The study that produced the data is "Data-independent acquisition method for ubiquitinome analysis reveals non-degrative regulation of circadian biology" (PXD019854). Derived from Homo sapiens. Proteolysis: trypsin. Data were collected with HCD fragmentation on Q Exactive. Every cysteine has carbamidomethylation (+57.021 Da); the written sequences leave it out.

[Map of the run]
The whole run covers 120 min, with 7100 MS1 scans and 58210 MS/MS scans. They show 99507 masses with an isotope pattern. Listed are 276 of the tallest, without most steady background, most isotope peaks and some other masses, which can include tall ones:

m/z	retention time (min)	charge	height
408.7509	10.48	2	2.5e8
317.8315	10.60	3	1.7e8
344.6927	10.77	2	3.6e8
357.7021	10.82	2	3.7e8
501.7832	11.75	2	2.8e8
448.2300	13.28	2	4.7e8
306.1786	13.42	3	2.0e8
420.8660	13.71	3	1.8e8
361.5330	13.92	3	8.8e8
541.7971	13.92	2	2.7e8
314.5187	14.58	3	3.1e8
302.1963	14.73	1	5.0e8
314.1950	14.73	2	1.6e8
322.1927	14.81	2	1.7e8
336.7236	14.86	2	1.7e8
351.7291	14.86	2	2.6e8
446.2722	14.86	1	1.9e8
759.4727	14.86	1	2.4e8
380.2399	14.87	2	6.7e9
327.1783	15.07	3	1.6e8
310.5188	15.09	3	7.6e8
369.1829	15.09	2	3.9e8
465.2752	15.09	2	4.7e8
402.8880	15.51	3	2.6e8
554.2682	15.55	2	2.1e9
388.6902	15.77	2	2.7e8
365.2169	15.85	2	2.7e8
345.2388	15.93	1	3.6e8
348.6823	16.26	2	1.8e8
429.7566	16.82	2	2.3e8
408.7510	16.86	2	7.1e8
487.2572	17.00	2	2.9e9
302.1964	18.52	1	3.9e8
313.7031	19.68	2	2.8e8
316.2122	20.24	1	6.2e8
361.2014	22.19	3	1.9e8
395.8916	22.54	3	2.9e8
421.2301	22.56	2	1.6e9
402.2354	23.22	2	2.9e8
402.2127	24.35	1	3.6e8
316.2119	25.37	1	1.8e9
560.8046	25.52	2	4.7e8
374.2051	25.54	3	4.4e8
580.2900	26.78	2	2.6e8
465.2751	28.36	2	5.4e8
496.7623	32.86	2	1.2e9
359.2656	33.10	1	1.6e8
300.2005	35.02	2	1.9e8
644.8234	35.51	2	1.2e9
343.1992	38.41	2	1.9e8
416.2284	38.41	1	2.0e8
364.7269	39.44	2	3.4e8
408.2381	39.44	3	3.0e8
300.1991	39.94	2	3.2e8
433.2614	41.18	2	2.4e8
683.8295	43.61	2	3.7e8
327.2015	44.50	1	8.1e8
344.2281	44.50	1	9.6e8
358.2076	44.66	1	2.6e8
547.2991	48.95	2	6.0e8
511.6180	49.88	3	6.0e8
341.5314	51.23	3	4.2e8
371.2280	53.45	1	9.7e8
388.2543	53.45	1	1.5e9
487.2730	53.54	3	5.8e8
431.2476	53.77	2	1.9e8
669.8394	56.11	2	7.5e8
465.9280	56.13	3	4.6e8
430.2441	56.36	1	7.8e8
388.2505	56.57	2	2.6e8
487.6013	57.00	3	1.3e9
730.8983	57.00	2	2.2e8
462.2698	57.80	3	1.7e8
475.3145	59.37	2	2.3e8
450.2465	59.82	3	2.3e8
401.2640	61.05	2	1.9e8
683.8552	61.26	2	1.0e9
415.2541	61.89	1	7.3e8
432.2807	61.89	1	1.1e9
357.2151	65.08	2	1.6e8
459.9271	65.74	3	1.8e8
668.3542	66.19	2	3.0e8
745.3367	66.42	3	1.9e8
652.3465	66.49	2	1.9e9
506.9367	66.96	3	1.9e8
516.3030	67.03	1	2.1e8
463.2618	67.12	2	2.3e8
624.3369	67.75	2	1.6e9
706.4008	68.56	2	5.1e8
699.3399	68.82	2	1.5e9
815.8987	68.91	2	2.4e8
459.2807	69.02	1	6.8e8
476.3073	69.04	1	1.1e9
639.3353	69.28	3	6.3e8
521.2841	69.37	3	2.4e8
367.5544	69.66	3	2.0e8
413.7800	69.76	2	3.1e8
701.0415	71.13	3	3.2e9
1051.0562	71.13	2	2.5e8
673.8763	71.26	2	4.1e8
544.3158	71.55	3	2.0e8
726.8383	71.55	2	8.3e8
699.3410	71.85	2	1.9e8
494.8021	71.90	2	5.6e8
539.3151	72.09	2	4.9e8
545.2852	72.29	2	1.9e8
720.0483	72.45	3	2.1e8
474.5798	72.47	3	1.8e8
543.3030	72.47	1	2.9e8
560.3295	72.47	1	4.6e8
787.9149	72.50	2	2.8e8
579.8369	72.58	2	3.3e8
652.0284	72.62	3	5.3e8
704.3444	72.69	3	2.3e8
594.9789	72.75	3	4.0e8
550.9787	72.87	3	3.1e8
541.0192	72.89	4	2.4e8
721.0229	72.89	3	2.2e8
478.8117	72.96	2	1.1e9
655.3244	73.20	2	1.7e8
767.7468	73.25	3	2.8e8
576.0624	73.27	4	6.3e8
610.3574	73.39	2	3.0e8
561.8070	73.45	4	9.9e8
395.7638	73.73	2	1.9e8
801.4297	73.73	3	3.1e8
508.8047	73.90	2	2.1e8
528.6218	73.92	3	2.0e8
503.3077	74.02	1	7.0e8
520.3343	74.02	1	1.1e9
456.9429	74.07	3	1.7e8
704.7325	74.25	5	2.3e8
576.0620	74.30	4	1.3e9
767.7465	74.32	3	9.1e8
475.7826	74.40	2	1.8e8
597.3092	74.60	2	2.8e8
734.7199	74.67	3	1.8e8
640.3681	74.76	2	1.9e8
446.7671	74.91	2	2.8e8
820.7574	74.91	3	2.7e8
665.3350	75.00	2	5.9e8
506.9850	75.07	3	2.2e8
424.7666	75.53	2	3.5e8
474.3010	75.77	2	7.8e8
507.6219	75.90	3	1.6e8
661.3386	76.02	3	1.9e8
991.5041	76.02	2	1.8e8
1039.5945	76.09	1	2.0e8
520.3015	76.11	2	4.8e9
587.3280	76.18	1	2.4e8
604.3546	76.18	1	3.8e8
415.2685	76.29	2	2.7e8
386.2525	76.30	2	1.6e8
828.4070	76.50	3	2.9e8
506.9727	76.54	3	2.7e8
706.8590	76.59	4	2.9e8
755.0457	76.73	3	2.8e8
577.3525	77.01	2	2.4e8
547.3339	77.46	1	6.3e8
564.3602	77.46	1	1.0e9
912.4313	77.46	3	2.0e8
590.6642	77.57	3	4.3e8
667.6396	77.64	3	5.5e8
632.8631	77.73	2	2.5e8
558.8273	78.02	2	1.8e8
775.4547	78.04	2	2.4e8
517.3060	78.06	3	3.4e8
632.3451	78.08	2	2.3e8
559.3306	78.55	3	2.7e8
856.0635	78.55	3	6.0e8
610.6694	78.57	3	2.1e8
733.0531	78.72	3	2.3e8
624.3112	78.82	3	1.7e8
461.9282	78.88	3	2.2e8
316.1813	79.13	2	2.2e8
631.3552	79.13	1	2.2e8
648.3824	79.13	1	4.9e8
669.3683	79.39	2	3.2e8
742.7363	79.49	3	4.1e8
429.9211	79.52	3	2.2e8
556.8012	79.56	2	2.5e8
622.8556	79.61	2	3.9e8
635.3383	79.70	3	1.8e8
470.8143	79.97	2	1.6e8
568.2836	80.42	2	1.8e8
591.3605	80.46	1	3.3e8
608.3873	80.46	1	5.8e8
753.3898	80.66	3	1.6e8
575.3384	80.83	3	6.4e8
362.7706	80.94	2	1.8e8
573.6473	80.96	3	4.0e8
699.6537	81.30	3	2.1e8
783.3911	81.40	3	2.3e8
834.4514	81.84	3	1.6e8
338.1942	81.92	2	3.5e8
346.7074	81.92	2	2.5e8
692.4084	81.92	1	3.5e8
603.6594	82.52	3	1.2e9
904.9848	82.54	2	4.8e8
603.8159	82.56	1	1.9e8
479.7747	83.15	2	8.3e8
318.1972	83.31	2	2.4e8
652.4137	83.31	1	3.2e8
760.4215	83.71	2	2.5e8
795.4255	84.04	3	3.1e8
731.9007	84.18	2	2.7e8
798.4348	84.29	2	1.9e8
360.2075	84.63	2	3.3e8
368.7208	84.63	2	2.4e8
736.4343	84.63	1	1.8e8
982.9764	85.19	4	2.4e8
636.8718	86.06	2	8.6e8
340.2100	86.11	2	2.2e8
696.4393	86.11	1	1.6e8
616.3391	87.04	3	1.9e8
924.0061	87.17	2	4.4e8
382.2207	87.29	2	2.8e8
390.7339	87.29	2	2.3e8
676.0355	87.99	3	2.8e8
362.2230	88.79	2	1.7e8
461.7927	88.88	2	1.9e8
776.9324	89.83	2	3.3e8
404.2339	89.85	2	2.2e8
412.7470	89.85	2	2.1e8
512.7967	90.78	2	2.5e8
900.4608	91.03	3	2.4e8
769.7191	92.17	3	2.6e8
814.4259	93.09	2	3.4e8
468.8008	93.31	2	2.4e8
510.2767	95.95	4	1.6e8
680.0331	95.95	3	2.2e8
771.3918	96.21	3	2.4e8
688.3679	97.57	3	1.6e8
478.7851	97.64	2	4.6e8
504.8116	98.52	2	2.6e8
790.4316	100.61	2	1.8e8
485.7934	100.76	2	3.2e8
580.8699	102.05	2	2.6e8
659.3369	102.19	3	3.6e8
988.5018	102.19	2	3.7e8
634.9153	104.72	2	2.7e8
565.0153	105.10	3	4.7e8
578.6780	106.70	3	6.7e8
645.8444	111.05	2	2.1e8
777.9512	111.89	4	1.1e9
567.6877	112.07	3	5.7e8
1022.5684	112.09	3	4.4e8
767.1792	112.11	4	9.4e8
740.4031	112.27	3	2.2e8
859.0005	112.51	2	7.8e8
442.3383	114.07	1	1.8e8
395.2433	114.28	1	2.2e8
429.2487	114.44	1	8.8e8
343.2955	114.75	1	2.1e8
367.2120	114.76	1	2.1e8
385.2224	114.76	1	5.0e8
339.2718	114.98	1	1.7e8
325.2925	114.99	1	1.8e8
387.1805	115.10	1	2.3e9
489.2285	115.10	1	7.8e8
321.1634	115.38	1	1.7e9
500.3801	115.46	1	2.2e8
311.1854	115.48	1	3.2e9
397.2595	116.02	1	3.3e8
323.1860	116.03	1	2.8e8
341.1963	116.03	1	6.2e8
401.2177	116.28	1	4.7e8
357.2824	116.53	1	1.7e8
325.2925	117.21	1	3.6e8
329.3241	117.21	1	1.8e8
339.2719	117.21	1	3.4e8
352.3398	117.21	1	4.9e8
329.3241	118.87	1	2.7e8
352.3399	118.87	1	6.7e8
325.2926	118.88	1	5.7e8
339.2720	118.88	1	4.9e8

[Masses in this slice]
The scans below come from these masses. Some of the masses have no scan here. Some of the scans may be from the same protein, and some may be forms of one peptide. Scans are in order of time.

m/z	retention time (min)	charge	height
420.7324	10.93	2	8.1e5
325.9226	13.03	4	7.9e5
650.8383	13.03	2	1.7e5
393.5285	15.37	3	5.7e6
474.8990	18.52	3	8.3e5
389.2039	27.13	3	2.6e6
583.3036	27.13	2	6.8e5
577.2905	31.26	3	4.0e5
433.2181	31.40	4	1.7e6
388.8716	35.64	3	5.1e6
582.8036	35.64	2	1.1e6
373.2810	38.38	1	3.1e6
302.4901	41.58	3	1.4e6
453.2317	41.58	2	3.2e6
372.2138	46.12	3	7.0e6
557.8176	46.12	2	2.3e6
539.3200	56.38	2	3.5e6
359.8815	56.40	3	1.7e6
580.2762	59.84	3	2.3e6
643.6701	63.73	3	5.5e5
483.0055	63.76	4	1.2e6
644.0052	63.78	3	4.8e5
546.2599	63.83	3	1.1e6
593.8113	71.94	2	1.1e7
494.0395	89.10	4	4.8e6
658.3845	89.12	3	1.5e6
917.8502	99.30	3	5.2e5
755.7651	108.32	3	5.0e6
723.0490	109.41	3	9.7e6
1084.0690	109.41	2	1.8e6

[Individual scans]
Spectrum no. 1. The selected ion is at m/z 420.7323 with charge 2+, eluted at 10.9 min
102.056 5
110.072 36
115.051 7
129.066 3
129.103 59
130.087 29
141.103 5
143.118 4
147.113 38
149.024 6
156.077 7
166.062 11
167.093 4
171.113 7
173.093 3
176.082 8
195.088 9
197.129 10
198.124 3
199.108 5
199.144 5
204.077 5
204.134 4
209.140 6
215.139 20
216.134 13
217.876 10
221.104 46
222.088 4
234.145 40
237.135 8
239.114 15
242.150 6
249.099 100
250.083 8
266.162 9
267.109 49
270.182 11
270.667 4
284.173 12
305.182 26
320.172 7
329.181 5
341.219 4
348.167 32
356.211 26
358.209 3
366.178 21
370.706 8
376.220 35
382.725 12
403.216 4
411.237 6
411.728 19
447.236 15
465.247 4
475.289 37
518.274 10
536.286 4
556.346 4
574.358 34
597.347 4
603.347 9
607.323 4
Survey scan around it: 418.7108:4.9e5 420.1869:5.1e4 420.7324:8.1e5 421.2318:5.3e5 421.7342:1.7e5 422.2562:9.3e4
Top hit: EHVVAASK
Confidence in the match: 99%
From: Eukaryotic translation initiation factor 3 subunit C-like protein (EIF3CL, B5ME19) (or a close relative)
What each peak is:
mz,ion
102.056,a1
110.072,immonium H
129.103,y1-H2O
130.087,y1-NH3
143.118,internal VA-CO
147.113,y1
171.113,internal VA
199.144,internal VV
209.140,internal HV-CO
216.134,y2-H2O
234.145,y2
237.135,internal HV
239.114,a2
242.150,internal VAA
249.099,b2-H2O
267.109,b2
270.182,internal VVA
305.182,y3
329.181,internal VAAS
341.219,internal VVAA
348.167,b3-H2O
356.211,y7^2+
358.209,y4-H2O
366.178,b3
376.220,y4
411.728,precursor-H2O^2+
447.236,b4-H2O
465.247,b4
475.289,y5
518.274,b5-H2O
536.286,b5
556.346,y6-H2O
574.358,y6
607.323,b6

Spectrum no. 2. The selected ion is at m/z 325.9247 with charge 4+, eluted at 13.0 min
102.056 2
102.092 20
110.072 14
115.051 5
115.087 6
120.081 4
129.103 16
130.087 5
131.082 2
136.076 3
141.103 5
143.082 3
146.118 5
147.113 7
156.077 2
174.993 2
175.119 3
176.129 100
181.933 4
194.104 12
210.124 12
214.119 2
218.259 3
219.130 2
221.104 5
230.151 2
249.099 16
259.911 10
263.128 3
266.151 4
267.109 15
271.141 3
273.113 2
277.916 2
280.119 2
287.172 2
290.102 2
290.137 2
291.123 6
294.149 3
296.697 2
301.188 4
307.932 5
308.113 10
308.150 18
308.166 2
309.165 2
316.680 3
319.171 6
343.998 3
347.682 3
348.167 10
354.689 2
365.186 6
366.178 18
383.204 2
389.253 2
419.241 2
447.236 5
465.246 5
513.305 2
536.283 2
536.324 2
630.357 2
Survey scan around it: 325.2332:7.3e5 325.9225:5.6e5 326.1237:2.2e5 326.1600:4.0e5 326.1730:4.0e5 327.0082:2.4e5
Relative to scan 1, this peptide measures about 460.22 Da heavier. Shared peaks include scan 1's b2, b3, b4, b5 and y1.
Top hit: EHVVAASK(+114.04)AM(+15.99)K
Confidence in the match: 90%
From: Eukaryotic translation initiation factor 3 subunit C-like protein (EIF3CL, B5ME19) (or a close relative)
What each peak is:
mz,ion
102.056,a1
110.072,immonium H
129.103,y1-H2O
130.087,y1-NH3
147.113,y1
230.151,y2-CH4SO
249.099,b2-H2O
267.109,b2
294.149,y2
301.188,y3-CH4SO
347.682,b7^2+
348.167,b3-H2O
365.186,y3
366.178,b3
383.204,y6^2+
447.236,b4-H2O
465.246,b4
536.283,b5
630.357,y5-CH4SO

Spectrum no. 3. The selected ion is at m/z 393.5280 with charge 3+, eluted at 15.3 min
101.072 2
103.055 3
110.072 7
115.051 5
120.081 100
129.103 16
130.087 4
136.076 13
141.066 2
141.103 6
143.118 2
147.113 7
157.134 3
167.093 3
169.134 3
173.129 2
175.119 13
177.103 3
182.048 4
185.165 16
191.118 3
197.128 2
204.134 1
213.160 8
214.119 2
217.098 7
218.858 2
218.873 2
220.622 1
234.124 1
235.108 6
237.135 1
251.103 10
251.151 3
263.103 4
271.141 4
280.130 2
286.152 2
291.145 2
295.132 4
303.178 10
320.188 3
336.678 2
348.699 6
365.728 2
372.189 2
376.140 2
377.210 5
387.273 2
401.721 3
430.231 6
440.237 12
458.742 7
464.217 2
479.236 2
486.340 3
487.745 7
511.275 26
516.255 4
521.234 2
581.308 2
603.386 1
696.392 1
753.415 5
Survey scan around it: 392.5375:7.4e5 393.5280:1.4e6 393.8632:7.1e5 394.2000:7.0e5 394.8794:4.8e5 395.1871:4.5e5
Top hit: FDYK(+114.04)AHQR
Confidence in the match: 99%
From: Eukaryotic translation initiation factor 3 subunit C-like protein (EIF3CL, B5ME19) (or a close relative)
What each peak is:
mz,ion
101.072,immonium Q
110.072,immonium H
120.081,immonium F
136.076,immonium Y
175.119,y1
220.622,y3^2+
235.108,a2
263.103,b2
286.152,y2-NH3
303.178,y2
377.210,y5^2+
440.237,y3
458.742,y6^2+
511.275,y4
516.255,y7^2+
521.234,internal DYK(+114.04)
753.415,y5

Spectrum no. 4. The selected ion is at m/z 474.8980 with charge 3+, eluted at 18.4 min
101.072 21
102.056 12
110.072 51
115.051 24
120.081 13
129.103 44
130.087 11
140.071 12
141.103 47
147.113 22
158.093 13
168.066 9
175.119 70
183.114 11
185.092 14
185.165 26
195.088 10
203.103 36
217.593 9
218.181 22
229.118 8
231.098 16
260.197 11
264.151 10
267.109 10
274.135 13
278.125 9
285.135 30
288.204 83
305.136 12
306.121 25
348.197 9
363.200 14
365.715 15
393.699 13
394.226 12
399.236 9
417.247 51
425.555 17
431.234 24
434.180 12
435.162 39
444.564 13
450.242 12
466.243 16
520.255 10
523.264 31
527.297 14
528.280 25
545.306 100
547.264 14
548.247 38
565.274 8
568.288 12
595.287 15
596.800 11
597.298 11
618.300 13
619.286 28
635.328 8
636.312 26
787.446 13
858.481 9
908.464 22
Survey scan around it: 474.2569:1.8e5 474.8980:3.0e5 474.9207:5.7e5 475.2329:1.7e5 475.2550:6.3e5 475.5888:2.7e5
Top hit: TEFHAK(+114.04)EQYR
Confidence in the match: 99%
From: Protein Lines homolog 1 (LINS1, Q8NG48)
What each peak is:
mz,ion
101.072,immonium Q
102.056,immonium E
110.072,immonium H
120.081,immonium F
158.093,y1-NH3
175.119,y1
203.103,a2
231.098,b2
466.243,y3
523.264,y7^2+
595.287,y4
596.800,y8^2+
597.298,y8^2+ iso1
908.464,y6

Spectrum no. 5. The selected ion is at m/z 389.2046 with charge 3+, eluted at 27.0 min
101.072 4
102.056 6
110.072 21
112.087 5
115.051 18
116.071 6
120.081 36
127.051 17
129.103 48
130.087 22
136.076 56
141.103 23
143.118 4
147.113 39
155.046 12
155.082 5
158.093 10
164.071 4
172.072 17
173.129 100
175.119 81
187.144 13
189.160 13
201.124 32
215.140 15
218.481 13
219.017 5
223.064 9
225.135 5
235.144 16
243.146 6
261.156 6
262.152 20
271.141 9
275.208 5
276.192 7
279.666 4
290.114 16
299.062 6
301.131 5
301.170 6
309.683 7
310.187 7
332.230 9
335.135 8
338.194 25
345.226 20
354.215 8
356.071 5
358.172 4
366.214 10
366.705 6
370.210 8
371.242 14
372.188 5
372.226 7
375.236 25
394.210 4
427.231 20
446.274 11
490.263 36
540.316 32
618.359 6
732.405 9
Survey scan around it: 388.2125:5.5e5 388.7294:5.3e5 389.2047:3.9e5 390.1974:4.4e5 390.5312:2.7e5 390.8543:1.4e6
Top hit: GNYVK(+114.04)DLSR
Confidence in the match: 99%
From: CTD small phosphatase-like protein (CTDSPL, O15194) (or a close relative)
What each peak is:
mz,ion
112.087,immonium R-NH3
136.076,immonium Y
155.046,b2-NH3
158.093,y1-NH3
172.072,b2
175.119,y1
262.152,y2
335.135,b3
366.705,y5^2+
375.236,y3
490.263,y4
732.405,y5

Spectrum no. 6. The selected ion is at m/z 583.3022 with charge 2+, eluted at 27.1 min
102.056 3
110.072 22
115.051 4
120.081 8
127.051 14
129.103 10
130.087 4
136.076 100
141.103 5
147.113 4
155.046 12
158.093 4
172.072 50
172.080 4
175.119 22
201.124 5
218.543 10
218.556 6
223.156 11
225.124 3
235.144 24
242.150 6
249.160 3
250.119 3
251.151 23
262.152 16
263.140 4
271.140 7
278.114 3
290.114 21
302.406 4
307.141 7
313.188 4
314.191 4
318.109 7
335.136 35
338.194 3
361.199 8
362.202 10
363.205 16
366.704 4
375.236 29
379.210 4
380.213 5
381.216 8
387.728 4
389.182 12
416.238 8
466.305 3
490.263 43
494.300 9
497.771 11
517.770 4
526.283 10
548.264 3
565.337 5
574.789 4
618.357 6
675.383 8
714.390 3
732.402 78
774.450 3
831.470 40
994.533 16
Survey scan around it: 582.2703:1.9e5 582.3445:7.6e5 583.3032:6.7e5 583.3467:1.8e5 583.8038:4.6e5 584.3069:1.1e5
Same neutral mass as scan 5, in a different charge state and at about the same time. Shared peaks include that scan's b2, b3, y1, y2, y3, y4, y5 and y5^2+.
Top hit: GNYVK(+114.04)DLSR
Confidence in the match: 99%
From: CTD small phosphatase-like protein (CTDSPL, O15194) (or a close relative)
What each peak is:
mz,ion
136.076,immonium Y
155.046,b2-NH3
158.093,y1-NH3
172.072,b2
175.119,y1
201.124,internal LS
235.144,internal YV-CO
250.119,internal NY-CO
262.152,y2
263.140,internal YV
278.114,internal NY
307.141,a3
318.109,b3-NH3
335.136,b3
366.704,y5^2+
375.236,y3
416.238,y6^2+
490.263,y4
497.771,y7^2+
574.789,precursor-NH3^2+
714.390,y5-H2O
732.402,y5
831.470,y6
994.533,y7

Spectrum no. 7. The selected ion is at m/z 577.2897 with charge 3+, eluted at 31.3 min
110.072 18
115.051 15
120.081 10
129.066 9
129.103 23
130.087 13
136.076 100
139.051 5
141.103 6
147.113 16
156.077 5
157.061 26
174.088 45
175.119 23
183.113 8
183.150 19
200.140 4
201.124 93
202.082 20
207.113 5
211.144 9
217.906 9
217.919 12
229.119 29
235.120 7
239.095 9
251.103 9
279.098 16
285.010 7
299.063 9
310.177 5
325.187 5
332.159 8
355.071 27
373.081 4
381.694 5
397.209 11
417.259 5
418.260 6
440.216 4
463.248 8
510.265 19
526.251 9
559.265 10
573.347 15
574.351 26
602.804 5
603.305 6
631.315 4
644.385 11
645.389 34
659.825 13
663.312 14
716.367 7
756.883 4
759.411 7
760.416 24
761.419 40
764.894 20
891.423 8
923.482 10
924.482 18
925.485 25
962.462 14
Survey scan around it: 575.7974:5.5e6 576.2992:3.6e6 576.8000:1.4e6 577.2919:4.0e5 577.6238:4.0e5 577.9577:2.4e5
Top hit: NSPLNK(+114.04)AEVHESYK
Confidence in the match: 99%
From: Peroxisomal acyl-coenzyme A oxidase 1 (ACOX1, Q15067)
What each peak is:
mz,ion
110.072,immonium H
129.103,y1-H2O
130.087,y1-NH3
136.076,immonium Y
147.113,y1
174.088,a2
202.082,b2
310.177,y2
325.187,internal PLN
332.159,y5^2+
381.694,y6^2+
397.209,y3
510.265,y12^3+
526.251,y4
602.804,b10^2+
603.305,b10^2+ iso1
659.825,y10^2+
663.312,y5
716.367,y11^2+
764.894,y12^2+
891.423,y7
962.462,y8

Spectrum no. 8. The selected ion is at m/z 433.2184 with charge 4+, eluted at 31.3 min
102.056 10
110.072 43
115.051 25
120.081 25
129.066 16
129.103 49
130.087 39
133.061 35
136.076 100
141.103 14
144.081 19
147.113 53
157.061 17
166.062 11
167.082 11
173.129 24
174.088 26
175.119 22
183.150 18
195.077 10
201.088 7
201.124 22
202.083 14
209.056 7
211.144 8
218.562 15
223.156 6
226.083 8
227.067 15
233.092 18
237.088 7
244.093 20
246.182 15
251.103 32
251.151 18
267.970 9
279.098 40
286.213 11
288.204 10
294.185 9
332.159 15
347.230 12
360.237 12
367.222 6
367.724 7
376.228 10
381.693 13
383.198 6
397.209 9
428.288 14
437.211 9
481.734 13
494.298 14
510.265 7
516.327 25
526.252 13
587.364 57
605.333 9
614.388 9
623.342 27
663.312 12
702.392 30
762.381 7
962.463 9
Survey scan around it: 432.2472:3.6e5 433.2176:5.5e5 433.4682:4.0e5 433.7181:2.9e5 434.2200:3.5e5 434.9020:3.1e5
The same neutral mass as scan 7, at another charge and at about the same time. The peaks in common include that scan's b2, y1, y3, y5, y5^2+, y6^2+, y8 and y12^3+.
Top hit: NSPLNK(+114.04)AEVHESYK
Confidence in the match: 99%
From: Peroxisomal acyl-coenzyme A oxidase 1 (ACOX1, Q15067)
What each peak is:
mz,ion
102.056,immonium E
110.072,immonium H
129.103,y1-H2O
130.087,y1-NH3
136.076,immonium Y
147.113,y1
174.088,a2
202.083,b2
332.159,y5^2+
381.693,y6^2+
397.209,y3
437.211,y7-H2O^2+
481.734,y8^2+
510.265,y12^3+
663.312,y5
762.381,y6
962.463,y8

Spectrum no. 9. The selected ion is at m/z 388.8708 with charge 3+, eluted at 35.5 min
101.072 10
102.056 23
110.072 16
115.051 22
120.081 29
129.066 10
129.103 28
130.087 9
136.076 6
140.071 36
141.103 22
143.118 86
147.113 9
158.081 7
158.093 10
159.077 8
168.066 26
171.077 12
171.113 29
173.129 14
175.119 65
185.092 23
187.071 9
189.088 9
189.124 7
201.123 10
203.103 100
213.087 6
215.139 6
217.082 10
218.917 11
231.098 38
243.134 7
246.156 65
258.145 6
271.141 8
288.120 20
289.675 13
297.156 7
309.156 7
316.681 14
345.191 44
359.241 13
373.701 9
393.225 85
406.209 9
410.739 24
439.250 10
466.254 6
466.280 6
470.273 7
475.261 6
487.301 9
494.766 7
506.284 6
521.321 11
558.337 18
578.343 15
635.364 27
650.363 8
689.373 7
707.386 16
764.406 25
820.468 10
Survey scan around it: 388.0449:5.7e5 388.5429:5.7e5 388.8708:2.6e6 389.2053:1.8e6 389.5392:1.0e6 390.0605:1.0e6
Top hit: TEGLEK(+114.04)FAR
Confidence in the match: 99%
From: 1-phosphatidylinositol 4,5-bisphosphate phosphodiesterase delta-1 (PLCD1, P51178)
What each peak is:
mz,ion
102.056,immonium E
120.081,immonium F
158.093,y1-NH3
175.119,y1
203.103,a2
213.087,b2-H2O
231.098,b2
246.156,y2
288.120,b3
373.701,y5-H2O^2+
393.225,y3
439.250,y6^2+
635.364,y4
764.406,y5

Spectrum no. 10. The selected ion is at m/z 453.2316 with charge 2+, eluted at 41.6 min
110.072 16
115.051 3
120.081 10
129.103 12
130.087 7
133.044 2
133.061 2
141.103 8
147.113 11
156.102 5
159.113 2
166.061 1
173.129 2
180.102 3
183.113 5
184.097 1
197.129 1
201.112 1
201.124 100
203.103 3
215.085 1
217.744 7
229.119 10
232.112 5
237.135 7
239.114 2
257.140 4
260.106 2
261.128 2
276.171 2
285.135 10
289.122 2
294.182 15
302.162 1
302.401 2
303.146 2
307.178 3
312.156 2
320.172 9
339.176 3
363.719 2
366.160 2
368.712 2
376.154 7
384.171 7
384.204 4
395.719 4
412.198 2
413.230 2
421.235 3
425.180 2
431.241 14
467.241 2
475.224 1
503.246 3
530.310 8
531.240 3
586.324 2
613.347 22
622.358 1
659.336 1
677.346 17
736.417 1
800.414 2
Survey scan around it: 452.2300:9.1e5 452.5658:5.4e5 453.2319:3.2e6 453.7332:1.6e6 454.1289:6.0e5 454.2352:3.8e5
Top hit: DIM(+15.99)VHFK
Confidence in the match: 99%
From: Cullin-4A (CUL4A, Q13619)
What each peak is:
mz,ion
110.072,immonium H
120.081,immonium F
129.103,y1-H2O
130.087,y1-NH3
147.113,y1
201.124,a2
229.119,b2
237.135,internal VH
257.140,internal HF-CO
261.128,internal IM(+15.99)
276.171,y2-H2O
285.135,internal HF
294.182,y2
307.178,y5-CH4SO^2+
312.156,b3-CH4SO
339.176,y5^2+
363.719,y6-CH4SO^2+
376.154,b3
384.171,internal M(+15.99)VH
384.204,internal VHF
395.719,y6^2+
413.230,y3-H2O
421.235,precursor-CH4SO^2+
431.241,y3
475.224,b4
530.310,y4
531.240,internal M(+15.99)VHF
613.347,y5-CH4SO
677.346,y5

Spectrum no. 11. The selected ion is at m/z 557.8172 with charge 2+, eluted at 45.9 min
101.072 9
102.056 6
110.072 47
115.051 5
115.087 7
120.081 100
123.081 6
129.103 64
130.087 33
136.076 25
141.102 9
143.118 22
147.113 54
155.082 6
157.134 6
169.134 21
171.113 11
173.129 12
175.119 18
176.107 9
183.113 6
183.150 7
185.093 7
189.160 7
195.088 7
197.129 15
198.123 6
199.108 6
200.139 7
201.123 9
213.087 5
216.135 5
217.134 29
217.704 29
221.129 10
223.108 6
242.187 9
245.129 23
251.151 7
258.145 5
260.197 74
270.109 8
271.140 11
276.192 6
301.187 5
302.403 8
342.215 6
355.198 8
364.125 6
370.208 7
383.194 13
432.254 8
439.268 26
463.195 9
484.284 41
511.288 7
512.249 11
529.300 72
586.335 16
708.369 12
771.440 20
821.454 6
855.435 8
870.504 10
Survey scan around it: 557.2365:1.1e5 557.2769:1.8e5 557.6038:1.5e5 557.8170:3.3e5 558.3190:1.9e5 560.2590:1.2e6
Top hit: FPVK(+114.04)PGDLK
Confidence in the match: 99%
From: Cullin-4A (CUL4A, Q13619)
What each peak is:
mz,ion
120.081,immonium F
129.103,y1-H2O
130.087,y1-NH3
147.113,y1
155.082,internal PG
169.134,internal PV-CO
197.129,internal PV
217.134,a2
242.187,y2-H2O
245.129,b2
260.197,y2
270.109,internal PGD
342.215,internal VK(+114.04)
383.194,internal PGDL
439.268,internal PVK(+114.04)
484.284,y8^2+
511.288,y5-H2O
512.249,internal K(+114.04)PGD
529.300,y5
586.335,b4
708.369,internal PVK(+114.04)PGD
771.440,y6
855.435,b7
870.504,y7

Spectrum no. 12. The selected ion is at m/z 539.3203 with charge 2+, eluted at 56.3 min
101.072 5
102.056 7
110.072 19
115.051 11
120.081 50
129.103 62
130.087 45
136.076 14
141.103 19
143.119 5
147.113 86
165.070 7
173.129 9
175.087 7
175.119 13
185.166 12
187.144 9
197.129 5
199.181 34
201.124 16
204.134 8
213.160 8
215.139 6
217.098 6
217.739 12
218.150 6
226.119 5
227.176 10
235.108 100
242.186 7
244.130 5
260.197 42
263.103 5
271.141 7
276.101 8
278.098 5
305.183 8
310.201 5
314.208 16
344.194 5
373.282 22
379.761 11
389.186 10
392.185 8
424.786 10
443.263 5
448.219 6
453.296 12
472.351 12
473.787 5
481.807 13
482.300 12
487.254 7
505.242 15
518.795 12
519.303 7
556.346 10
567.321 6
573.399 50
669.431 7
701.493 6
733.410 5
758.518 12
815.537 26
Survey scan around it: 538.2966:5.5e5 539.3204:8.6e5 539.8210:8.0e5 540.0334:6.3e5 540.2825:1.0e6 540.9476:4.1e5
Top hit: DFK(+114.04)TVIIK
Confidence in the match: 99%
From: Sorting nexin-2 (SNX2, O60749)
What each peak is:
mz,ion
120.081,immonium F
129.103,y1-H2O
130.087,y1-NH3
147.113,y1
173.129,internal TV-CO
185.166,internal VI-CO
199.181,internal II-CO
201.124,internal TV
213.160,internal VI
227.176,internal II
235.108,a2
242.186,y2-H2O
260.197,y2
263.103,b2
314.208,internal TVI
344.194,internal K(+114.04)T
373.282,y3
443.263,internal K(+114.04)TV
472.351,y4
481.807,y7^2+
505.242,b3
556.346,internal K(+114.04)TVI
573.399,y5
815.537,y6

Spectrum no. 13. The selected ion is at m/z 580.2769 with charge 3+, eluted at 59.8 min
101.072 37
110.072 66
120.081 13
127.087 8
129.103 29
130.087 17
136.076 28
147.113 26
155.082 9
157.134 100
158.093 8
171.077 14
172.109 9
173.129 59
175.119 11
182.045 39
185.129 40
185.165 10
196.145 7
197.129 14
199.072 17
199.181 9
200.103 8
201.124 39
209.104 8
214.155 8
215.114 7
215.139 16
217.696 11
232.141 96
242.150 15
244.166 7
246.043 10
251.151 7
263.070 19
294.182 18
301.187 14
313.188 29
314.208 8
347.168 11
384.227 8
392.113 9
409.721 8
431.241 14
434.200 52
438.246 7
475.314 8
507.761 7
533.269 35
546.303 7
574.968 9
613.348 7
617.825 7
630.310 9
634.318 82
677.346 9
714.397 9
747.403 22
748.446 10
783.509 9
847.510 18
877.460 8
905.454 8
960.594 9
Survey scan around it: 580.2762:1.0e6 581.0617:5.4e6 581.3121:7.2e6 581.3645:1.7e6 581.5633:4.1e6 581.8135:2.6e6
Relative to scan 10, this peptide measures about 833.36 Da heavier. The peaks in common include that scan's y1, y2, y3 and y5.
Top hit: DM(+15.99)ELSK(+114.04)DIM(+15.99)VHFK
Confidence in the match: 99%
From: Cullin-4A (CUL4A, Q13619)
What each peak is:
mz,ion
110.072,immonium H
120.081,immonium F
129.103,y1-H2O
130.087,y1-NH3
147.113,y1
199.072,b2-CH4SO
263.070,b2
294.182,y2
392.113,b3
431.241,y3
613.348,y5-CH4SO
677.346,y5
905.454,y7
Probable co-eluting peptide: QLAHIYHYYIHGPK [z=3] - b2 242.150, y2 244.166, y3 301.187, b3 313.188, y4 438.246, y6 714.397, y7 877.460

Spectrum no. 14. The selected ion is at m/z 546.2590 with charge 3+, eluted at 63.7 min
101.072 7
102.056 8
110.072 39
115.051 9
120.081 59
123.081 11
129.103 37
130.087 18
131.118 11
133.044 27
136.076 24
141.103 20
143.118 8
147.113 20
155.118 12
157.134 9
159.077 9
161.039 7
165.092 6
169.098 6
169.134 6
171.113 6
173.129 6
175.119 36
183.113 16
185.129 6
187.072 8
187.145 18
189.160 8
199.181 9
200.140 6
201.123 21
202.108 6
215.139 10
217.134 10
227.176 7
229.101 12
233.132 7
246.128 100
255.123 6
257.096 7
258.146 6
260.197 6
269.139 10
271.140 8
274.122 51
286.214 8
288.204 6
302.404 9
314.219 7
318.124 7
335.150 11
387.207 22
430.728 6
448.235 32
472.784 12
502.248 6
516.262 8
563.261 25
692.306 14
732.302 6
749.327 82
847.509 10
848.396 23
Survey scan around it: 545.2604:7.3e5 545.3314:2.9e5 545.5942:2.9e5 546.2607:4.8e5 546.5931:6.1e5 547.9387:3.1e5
Top hit: CLLCK(+114.04)VGEDLCR
Confidence in the match: 99%
From: Protein Lines homolog 1 (LINS1, Q8NG48)
What each peak is:
mz,ion
102.056,immonium E
133.044,a1
159.077,internal GE-CO
175.119,y1
187.072,internal GE
199.181,internal LL-CO
227.176,internal LL
246.128,a2
274.122,b2
318.124,y2-NH3
335.150,y2
387.207,b3
448.235,y3
502.248,internal CK(+114.04)V
516.262,internal LCK(+114.04)
563.261,y4
692.306,y5
732.302,y6-NH3
749.327,y6
848.396,y7

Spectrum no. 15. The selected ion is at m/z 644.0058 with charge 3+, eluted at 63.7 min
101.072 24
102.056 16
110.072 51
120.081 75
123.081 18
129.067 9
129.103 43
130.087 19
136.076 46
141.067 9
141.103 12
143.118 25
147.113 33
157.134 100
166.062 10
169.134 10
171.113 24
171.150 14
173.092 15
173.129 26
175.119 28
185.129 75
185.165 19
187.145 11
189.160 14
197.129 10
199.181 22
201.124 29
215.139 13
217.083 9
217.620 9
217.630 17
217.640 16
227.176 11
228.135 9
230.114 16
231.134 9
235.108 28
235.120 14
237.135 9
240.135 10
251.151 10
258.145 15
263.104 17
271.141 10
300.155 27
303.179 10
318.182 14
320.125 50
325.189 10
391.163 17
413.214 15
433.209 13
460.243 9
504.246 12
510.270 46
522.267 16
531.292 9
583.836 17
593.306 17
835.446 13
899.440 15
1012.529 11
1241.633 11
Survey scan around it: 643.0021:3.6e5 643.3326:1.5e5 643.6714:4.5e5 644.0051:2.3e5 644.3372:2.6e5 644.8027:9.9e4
Top hit: IADFGLATQLK(+114.04)M(+15.99)PHEK with an M+1 precursor
Confidence in the match: 99%
From: Serine/threonine-protein kinase PLK4 (PLK4, O00444)
What each peak is:
mz,ion
101.072,immonium Q
102.056,immonium E
110.072,immonium H
120.081,immonium F
129.103,y1-H2O
130.087,y1-NH3
147.113,y1
157.134,a2
185.129,b2
258.145,y2-H2O
300.155,b3
318.182,internal FGL
320.125,internal DFG
391.163,internal ADFG
413.214,y3
433.209,internal DFGL
504.246,b5
510.270,y4
593.306,y5-CH4SO
835.446,y6-CH4SO
899.440,y6
1012.529,y7
1241.633,y9

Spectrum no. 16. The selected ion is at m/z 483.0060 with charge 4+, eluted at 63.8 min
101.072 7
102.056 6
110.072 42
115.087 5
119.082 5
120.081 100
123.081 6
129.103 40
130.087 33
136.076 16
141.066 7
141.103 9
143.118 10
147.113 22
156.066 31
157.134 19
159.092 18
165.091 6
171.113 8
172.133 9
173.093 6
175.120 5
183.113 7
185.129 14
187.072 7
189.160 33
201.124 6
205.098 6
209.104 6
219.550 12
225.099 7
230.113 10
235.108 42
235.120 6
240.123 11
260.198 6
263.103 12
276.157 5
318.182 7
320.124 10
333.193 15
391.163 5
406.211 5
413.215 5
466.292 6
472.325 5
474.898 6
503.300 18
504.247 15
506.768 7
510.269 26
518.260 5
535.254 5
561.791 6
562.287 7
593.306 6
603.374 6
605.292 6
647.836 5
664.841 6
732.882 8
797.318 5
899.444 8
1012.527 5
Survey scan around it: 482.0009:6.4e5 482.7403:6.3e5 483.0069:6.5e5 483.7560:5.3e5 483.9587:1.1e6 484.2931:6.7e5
Top hit: IADFGLATQLK(+114.04)M(+15.99)PHEK
Confidence in the match: 99%
From: Serine/threonine-protein kinase PLK4 (PLK4, O00444)
What each peak is:
mz,ion
101.072,immonium Q
102.056,immonium E
110.072,immonium H
120.081,immonium F
129.103,y1-H2O
130.087,y1-NH3
143.118,internal GL-CO
147.113,y1
157.134,a2
171.113,internal GL
173.093,internal AT
185.129,b2
187.072,internal AD
205.098,internal FG
230.113,internal TQ
235.108,internal DF-CO
235.120,internal PH
263.103,internal DF
276.157,y2
318.182,internal FGL
320.124,internal DFG
391.163,internal ADFG
413.215,y3
504.247,b5
506.768,y7^2+
510.269,y4
561.791,y8-H2O^2+
562.287,y8-NH3^2+
593.306,y5-CH4SO
647.836,y10-H2O^2+
732.882,y12-H2O^2+
899.444,y6
1012.527,y7

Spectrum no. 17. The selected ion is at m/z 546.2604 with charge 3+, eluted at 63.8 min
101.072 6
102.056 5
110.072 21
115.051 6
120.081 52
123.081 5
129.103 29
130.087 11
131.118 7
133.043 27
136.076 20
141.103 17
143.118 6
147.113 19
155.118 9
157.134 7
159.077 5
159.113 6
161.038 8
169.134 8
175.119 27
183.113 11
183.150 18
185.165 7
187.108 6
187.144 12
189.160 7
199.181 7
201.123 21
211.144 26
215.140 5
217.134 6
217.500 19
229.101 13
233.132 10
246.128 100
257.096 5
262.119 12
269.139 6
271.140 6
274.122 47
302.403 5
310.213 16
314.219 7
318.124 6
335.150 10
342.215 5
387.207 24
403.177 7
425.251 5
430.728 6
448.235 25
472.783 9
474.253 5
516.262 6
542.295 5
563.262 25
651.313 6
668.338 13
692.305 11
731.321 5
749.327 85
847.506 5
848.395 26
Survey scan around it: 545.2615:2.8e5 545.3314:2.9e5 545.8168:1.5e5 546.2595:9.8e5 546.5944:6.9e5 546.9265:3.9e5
Same precursor as scan 14 and at about the same time. Recurring here: that scan's b3, y1, y2, y3, y4, y5, y6 and y7.
Top hit: CLLCK(+114.04)VGEDLCR
Confidence in the match: 99%
From: Protein Lines homolog 1 (LINS1, Q8NG48)
What each peak is:
mz,ion
102.056,immonium E
133.043,a1
175.119,y1
246.128,a2
274.122,b2
314.219,internal K(+114.04)V-CO
318.124,y2-NH3
335.150,y2
342.215,internal K(+114.04)V
387.207,b3
403.177,internal CK(+114.04)
448.235,y3
516.262,internal LCK(+114.04)
563.262,y4
692.305,y5
731.321,y6-H2O
749.327,y6
848.395,y7

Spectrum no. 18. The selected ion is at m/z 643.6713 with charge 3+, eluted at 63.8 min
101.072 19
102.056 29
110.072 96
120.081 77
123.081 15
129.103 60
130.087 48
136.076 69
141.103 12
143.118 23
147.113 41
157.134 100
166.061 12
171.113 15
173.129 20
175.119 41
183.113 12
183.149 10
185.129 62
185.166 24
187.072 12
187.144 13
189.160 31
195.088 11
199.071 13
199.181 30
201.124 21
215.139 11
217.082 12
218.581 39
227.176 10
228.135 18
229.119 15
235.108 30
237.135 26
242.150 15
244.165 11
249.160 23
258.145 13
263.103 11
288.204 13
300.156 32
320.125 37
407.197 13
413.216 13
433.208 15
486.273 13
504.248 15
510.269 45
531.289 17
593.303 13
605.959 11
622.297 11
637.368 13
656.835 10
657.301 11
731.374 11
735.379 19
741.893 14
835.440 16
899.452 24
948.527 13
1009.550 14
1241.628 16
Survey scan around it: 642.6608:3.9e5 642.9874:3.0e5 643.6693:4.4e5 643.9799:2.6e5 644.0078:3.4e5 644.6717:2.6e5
Same neutral mass as scan 16, in a different charge state and at about the same time. The peaks in common include scan 16's b2, b5, y1, y3, y4 and y6.
Top hit: IADFGLATQLK(+114.04)M(+15.99)PHEK
Confidence in the match: 99%
From: Serine/threonine-protein kinase PLK4 (PLK4, O00444)
What each peak is:
mz,ion
101.072,immonium Q
102.056,immonium E
110.072,immonium H
120.081,immonium F
129.103,y1-H2O
130.087,y1-NH3
147.113,y1
157.134,a2
185.129,b2
242.150,internal GLA
258.145,y2-H2O
300.156,b3
320.125,internal DFG
413.216,y3
433.208,internal DFGL
504.248,b5
510.269,y4
593.303,y5-CH4SO
656.835,y10^2+
657.301,y5
741.893,y12^2+
835.440,y6-CH4SO
899.452,y6
948.527,y7-CH4SO
1241.628,y9

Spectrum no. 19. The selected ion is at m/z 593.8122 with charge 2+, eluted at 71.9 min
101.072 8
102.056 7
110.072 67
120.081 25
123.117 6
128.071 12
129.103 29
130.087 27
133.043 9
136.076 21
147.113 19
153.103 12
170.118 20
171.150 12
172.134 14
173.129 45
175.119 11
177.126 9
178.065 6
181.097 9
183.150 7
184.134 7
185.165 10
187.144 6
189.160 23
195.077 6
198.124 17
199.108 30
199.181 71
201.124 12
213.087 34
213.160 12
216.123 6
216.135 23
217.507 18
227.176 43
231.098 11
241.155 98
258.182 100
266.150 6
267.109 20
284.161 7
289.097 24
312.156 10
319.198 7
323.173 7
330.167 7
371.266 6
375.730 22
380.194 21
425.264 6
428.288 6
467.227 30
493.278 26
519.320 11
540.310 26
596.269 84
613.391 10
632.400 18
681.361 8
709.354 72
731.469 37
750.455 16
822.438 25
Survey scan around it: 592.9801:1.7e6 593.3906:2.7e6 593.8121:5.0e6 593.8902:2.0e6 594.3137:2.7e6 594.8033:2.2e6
Top hit: no confident match

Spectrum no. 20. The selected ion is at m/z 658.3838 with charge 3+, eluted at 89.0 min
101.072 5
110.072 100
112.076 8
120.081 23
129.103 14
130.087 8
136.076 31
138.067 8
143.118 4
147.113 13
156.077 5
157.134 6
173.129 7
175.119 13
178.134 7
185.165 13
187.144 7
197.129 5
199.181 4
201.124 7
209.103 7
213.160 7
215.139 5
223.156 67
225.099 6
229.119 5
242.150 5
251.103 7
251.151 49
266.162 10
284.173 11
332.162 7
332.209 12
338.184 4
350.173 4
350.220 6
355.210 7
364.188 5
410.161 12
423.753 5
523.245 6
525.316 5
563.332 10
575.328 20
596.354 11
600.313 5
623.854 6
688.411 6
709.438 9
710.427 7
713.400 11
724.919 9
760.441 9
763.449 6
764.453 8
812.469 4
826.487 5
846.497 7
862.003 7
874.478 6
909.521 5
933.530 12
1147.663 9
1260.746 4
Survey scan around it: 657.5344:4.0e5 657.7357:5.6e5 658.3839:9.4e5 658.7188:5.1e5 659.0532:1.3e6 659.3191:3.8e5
Top hit: HIVSYLLTLSHLAAVAHK
Confidence in the match: 99%
From: Probable arginine--tRNA ligase, mitochondrial (RARS2, Q5T160)
What each peak is:
mz,ion
110.072,immonium H
129.103,y1-H2O
130.087,y1-NH3
136.076,immonium Y
147.113,y1
173.129,internal LS-CO
185.165,internal IV-CO
187.144,internal LT-CO
197.129,internal LT-H2O
201.124,internal LS
209.103,internal AH
213.160,internal IV
215.139,internal LT
223.156,a2
225.099,internal SH
242.150,internal AAV
251.103,internal SY
251.151,b2
266.162,y2-H2O
284.173,y2
332.162,internal VSY-H2O
332.209,b3-H2O
338.184,y3-NH3
350.173,internal VSY
350.220,b3
355.210,y3
364.188,internal SYL
423.753,y8^2+
525.316,y5
596.354,y6
600.313,b5
623.854,b11-H2O^2+
709.438,y7
713.400,b6
724.919,b13^2+
760.441,b14^2+
812.469,y15^2+
826.487,b7
846.497,y8
862.003,y16^2+
909.521,b8-H2O
933.530,y9
1147.663,y11
1260.746,y12

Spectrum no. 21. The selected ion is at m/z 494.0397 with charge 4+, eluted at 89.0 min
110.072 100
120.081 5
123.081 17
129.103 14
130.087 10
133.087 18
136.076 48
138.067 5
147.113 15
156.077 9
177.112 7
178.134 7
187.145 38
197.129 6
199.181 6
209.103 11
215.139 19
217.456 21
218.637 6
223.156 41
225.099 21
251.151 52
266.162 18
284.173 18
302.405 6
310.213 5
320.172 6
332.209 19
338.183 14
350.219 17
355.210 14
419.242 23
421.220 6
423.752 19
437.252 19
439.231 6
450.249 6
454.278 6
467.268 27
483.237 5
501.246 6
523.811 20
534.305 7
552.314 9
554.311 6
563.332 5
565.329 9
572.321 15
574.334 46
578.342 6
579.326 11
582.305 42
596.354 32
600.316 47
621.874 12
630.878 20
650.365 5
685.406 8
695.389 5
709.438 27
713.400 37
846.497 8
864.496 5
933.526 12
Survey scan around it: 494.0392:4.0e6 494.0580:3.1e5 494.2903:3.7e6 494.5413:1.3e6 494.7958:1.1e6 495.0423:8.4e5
The same neutral mass as scan 20, at another charge and at about the same time. The peaks in common include that scan's y1, y2, y3, y6, y7, y8, y8^2+ and y9.
Top hit: HIVSYLLTLSHLAAVAHK
Confidence in the match: 99%
From: Probable arginine--tRNA ligase, mitochondrial (RARS2, Q5T160)
What each peak is:
mz,ion
110.072,immonium H
129.103,y1-H2O
130.087,y1-NH3
136.076,immonium Y
147.113,y1
187.145,internal LT-CO
197.129,internal LT-H2O
209.103,internal AH
215.139,internal LT
223.156,a2
225.099,internal SH
251.151,b2
266.162,y2-H2O
284.173,y2
332.209,b3-H2O
338.183,y3-NH3
350.219,b3
355.210,y3
419.242,b4-H2O
423.752,y8^2+
437.252,b4
439.231,internal TLSH
454.278,y4
467.268,y9^2+
523.811,y10^2+
565.329,y11-H2O^2+
572.321,a5
574.334,y11^2+
579.326,y6-NH3
582.305,b5-H2O
596.354,y6
600.316,b5
621.874,y12-H2O^2+
630.878,y12^2+
685.406,a6
695.389,b6-H2O
709.438,y7
713.400,b6
846.497,y8
933.526,y9

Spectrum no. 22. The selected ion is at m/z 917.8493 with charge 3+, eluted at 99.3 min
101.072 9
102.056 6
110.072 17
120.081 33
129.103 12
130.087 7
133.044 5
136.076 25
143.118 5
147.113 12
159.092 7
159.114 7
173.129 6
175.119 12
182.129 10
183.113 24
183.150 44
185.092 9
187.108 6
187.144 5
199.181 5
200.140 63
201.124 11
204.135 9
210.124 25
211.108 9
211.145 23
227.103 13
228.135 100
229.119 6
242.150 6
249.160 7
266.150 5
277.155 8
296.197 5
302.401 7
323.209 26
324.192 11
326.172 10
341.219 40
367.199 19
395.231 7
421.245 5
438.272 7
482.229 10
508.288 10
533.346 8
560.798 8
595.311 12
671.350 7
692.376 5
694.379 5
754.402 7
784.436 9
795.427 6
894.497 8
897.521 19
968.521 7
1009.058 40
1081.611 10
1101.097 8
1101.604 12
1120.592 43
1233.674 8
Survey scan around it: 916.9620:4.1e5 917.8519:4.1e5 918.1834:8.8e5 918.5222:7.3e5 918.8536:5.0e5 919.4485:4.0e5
Top hit: QVIPIPSPPAK(+114.04)YLLPEVTVLDYGK
Confidence in the match: 99%
From: CTD small phosphatase-like protein (CTDSPL, O15194)
What each peak is:
mz,ion
101.072,a1
102.056,immonium E
129.103,y1-H2O
130.087,y1-NH3
136.076,immonium Y
147.113,y1
173.129,internal VT-CO
183.113,internal VT-H2O
183.150,internal IP-CO
185.092,internal PS
187.108,y2-NH3
200.140,a2
201.124,internal VT
204.135,y2
210.124,b2-H2O
211.108,b2-NH3
211.145,internal IP
227.103,internal PE
228.135,b2
229.119,internal EV
249.160,internal YL-CO
266.150,internal PPA
277.155,internal YL
323.209,b3-H2O
324.192,b3-NH3
326.172,internal PEV
341.219,b3
367.199,y3
395.231,internal PIPS
421.245,b4-NH3
438.272,b4
482.229,y4
508.288,internal PPAK(+114.04)
533.346,b5-H2O
560.798,y10^2+
595.311,y5
671.350,internal PPAK(+114.04)Y
692.376,internal PSPPAK(+114.04)
694.379,y6
784.436,internal PPAK(+114.04)YL
795.427,y7
894.497,y8
1009.058,y17^2+
1101.097,y19^2+
1101.604,y19^2+ iso1
1120.592,y10
1233.674,y11

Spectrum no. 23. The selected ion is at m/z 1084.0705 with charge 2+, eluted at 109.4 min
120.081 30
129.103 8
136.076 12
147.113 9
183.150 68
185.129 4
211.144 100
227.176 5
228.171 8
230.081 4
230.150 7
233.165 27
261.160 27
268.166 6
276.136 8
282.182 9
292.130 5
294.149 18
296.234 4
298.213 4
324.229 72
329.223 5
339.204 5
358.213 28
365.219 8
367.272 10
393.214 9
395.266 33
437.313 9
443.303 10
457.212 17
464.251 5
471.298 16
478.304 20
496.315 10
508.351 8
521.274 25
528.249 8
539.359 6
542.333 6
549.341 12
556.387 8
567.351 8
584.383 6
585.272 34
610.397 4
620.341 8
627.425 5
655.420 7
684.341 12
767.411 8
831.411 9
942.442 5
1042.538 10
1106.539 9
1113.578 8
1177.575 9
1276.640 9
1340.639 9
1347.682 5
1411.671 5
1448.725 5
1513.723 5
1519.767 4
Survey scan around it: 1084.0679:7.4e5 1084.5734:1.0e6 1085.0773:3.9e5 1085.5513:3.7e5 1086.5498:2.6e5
Top hit: LFPLLATAYAFQFVGAYM(+15.99)K
Confidence in the match: 99%
From: Peroxisomal acyl-coenzyme A oxidase 1 (ACOX1, Q15067)
What each peak is:
mz,ion
120.081,immonium F
129.103,y1-H2O
136.076,immonium Y
147.113,y1
230.150,y2-CH4SO
233.165,a2
261.160,b2
292.130,internal GAY
294.149,y2
298.213,internal LLA
324.229,internal PLL
358.213,b3
393.214,y3-CH4SO
395.266,internal PLLA
443.303,a4
457.212,y3
464.251,y4-CH4SO
471.298,b4
496.315,internal PLLAT
521.274,y5-CH4SO
528.249,y4
556.387,a5
567.351,internal PLLATA
584.383,b5
585.272,y5
620.341,y6-CH4SO
627.425,a6
655.420,b6
684.341,y6
767.411,y7-CH4SO
831.411,y7
942.442,y8-NH3
1042.538,y9-CH4SO
1106.539,y9
1113.578,y10-CH4SO
1177.575,y10
1276.640,y11-CH4SO
1340.639,y11
1347.682,y12-CH4SO
1411.671,y12
1448.725,y13-CH4SO
1519.767,y14-CH4SO

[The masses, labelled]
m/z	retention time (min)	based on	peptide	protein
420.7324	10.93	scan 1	EHVVAASK	EIF3CL (or a close relative)
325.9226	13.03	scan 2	EHVVAASK(+114.04)AM(+15.99)K	EIF3CL (or a close relative)
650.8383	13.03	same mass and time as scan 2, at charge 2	EHVVAASK(+114.04)AM(+15.99)K	EIF3CL (or a close relative)
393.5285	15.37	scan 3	FDYK(+114.04)AHQR	EIF3CL (or a close relative)
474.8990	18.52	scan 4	TEFHAK(+114.04)EQYR	LINS1
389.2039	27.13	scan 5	GNYVK(+114.04)DLSR	CTDSPL (or a close relative)
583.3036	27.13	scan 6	GNYVK(+114.04)DLSR	CTDSPL (or a close relative)
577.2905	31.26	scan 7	NSPLNK(+114.04)AEVHESYK	ACOX1
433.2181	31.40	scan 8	NSPLNK(+114.04)AEVHESYK	ACOX1
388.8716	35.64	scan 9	TEGLEK(+114.04)FAR	PLCD1
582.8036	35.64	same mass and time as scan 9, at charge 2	TEGLEK(+114.04)FAR	PLCD1
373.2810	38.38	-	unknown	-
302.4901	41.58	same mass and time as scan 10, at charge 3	DIM(+15.99)VHFK	CUL4A
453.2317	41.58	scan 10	DIM(+15.99)VHFK	CUL4A
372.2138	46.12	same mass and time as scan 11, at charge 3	FPVK(+114.04)PGDLK	CUL4A
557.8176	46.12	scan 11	FPVK(+114.04)PGDLK	CUL4A
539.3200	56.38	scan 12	DFK(+114.04)TVIIK	SNX2
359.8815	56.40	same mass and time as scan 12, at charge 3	DFK(+114.04)TVIIK	SNX2
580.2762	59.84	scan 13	DM(+15.99)ELSK(+114.04)DIM(+15.99)VHFK	CUL4A
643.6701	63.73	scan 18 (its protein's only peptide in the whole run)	IADFGLATQLK(+114.04)M(+15.99)PHEK	PLK4 (rests on one peptide)
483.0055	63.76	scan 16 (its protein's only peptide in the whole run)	IADFGLATQLK(+114.04)M(+15.99)PHEK	PLK4 (rests on one peptide)
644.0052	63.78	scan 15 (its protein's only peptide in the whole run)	IADFGLATQLK(+114.04)M(+15.99)PHEK with an M+1 precursor	PLK4 (rests on one peptide)
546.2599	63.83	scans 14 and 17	CLLCK(+114.04)VGEDLCR	LINS1
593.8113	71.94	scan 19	unknown	-
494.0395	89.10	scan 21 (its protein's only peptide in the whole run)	HIVSYLLTLSHLAAVAHK	RARS2 (rests on one peptide)
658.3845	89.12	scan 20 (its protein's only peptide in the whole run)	HIVSYLLTLSHLAAVAHK	RARS2 (rests on one peptide)
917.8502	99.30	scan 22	QVIPIPSPPAK(+114.04)YLLPEVTVLDYGK	CTDSPL
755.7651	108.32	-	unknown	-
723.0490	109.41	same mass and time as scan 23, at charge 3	LFPLLATAYAFQFVGAYM(+15.99)K	ACOX1
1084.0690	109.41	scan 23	LFPLLATAYAFQFVGAYM(+15.99)K	ACOX1

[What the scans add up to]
- Scans 1, 2 and 3: 3 peptides of Eukaryotic translation initiation factor 3 subunit C-like protein (EIF3CL, B5ME19). These scans cover residues 515-522 and 736-746 of its 914 residues. Each could also come from a close relative.
- Scans 4, 14 and 17: 2 peptides of Protein Lines homolog 1 (LINS1, Q8NG48). These scans cover residues 108-117 and 306-317 of its 757 residues.
- Scans 5, 6 and 22: 2 peptides of CTD small phosphatase-like protein (CTDSPL, O15194). These scans cover residues 83-106 and 202-210 of its 276 residues. 1 of the peptides could also come from a close relative.
- Scans 7, 8 and 23: 2 peptides of Peroxisomal acyl-coenzyme A oxidase 1 (ACOX1, Q15067). These scans cover residues 331-349 and 638-651 of its 660 residues.
- Scans 10, 11 and 13: 3 peptides of Cullin-4A (CUL4A, Q13619). These scans cover residues 497-509 and 725-733 of its 759 residues.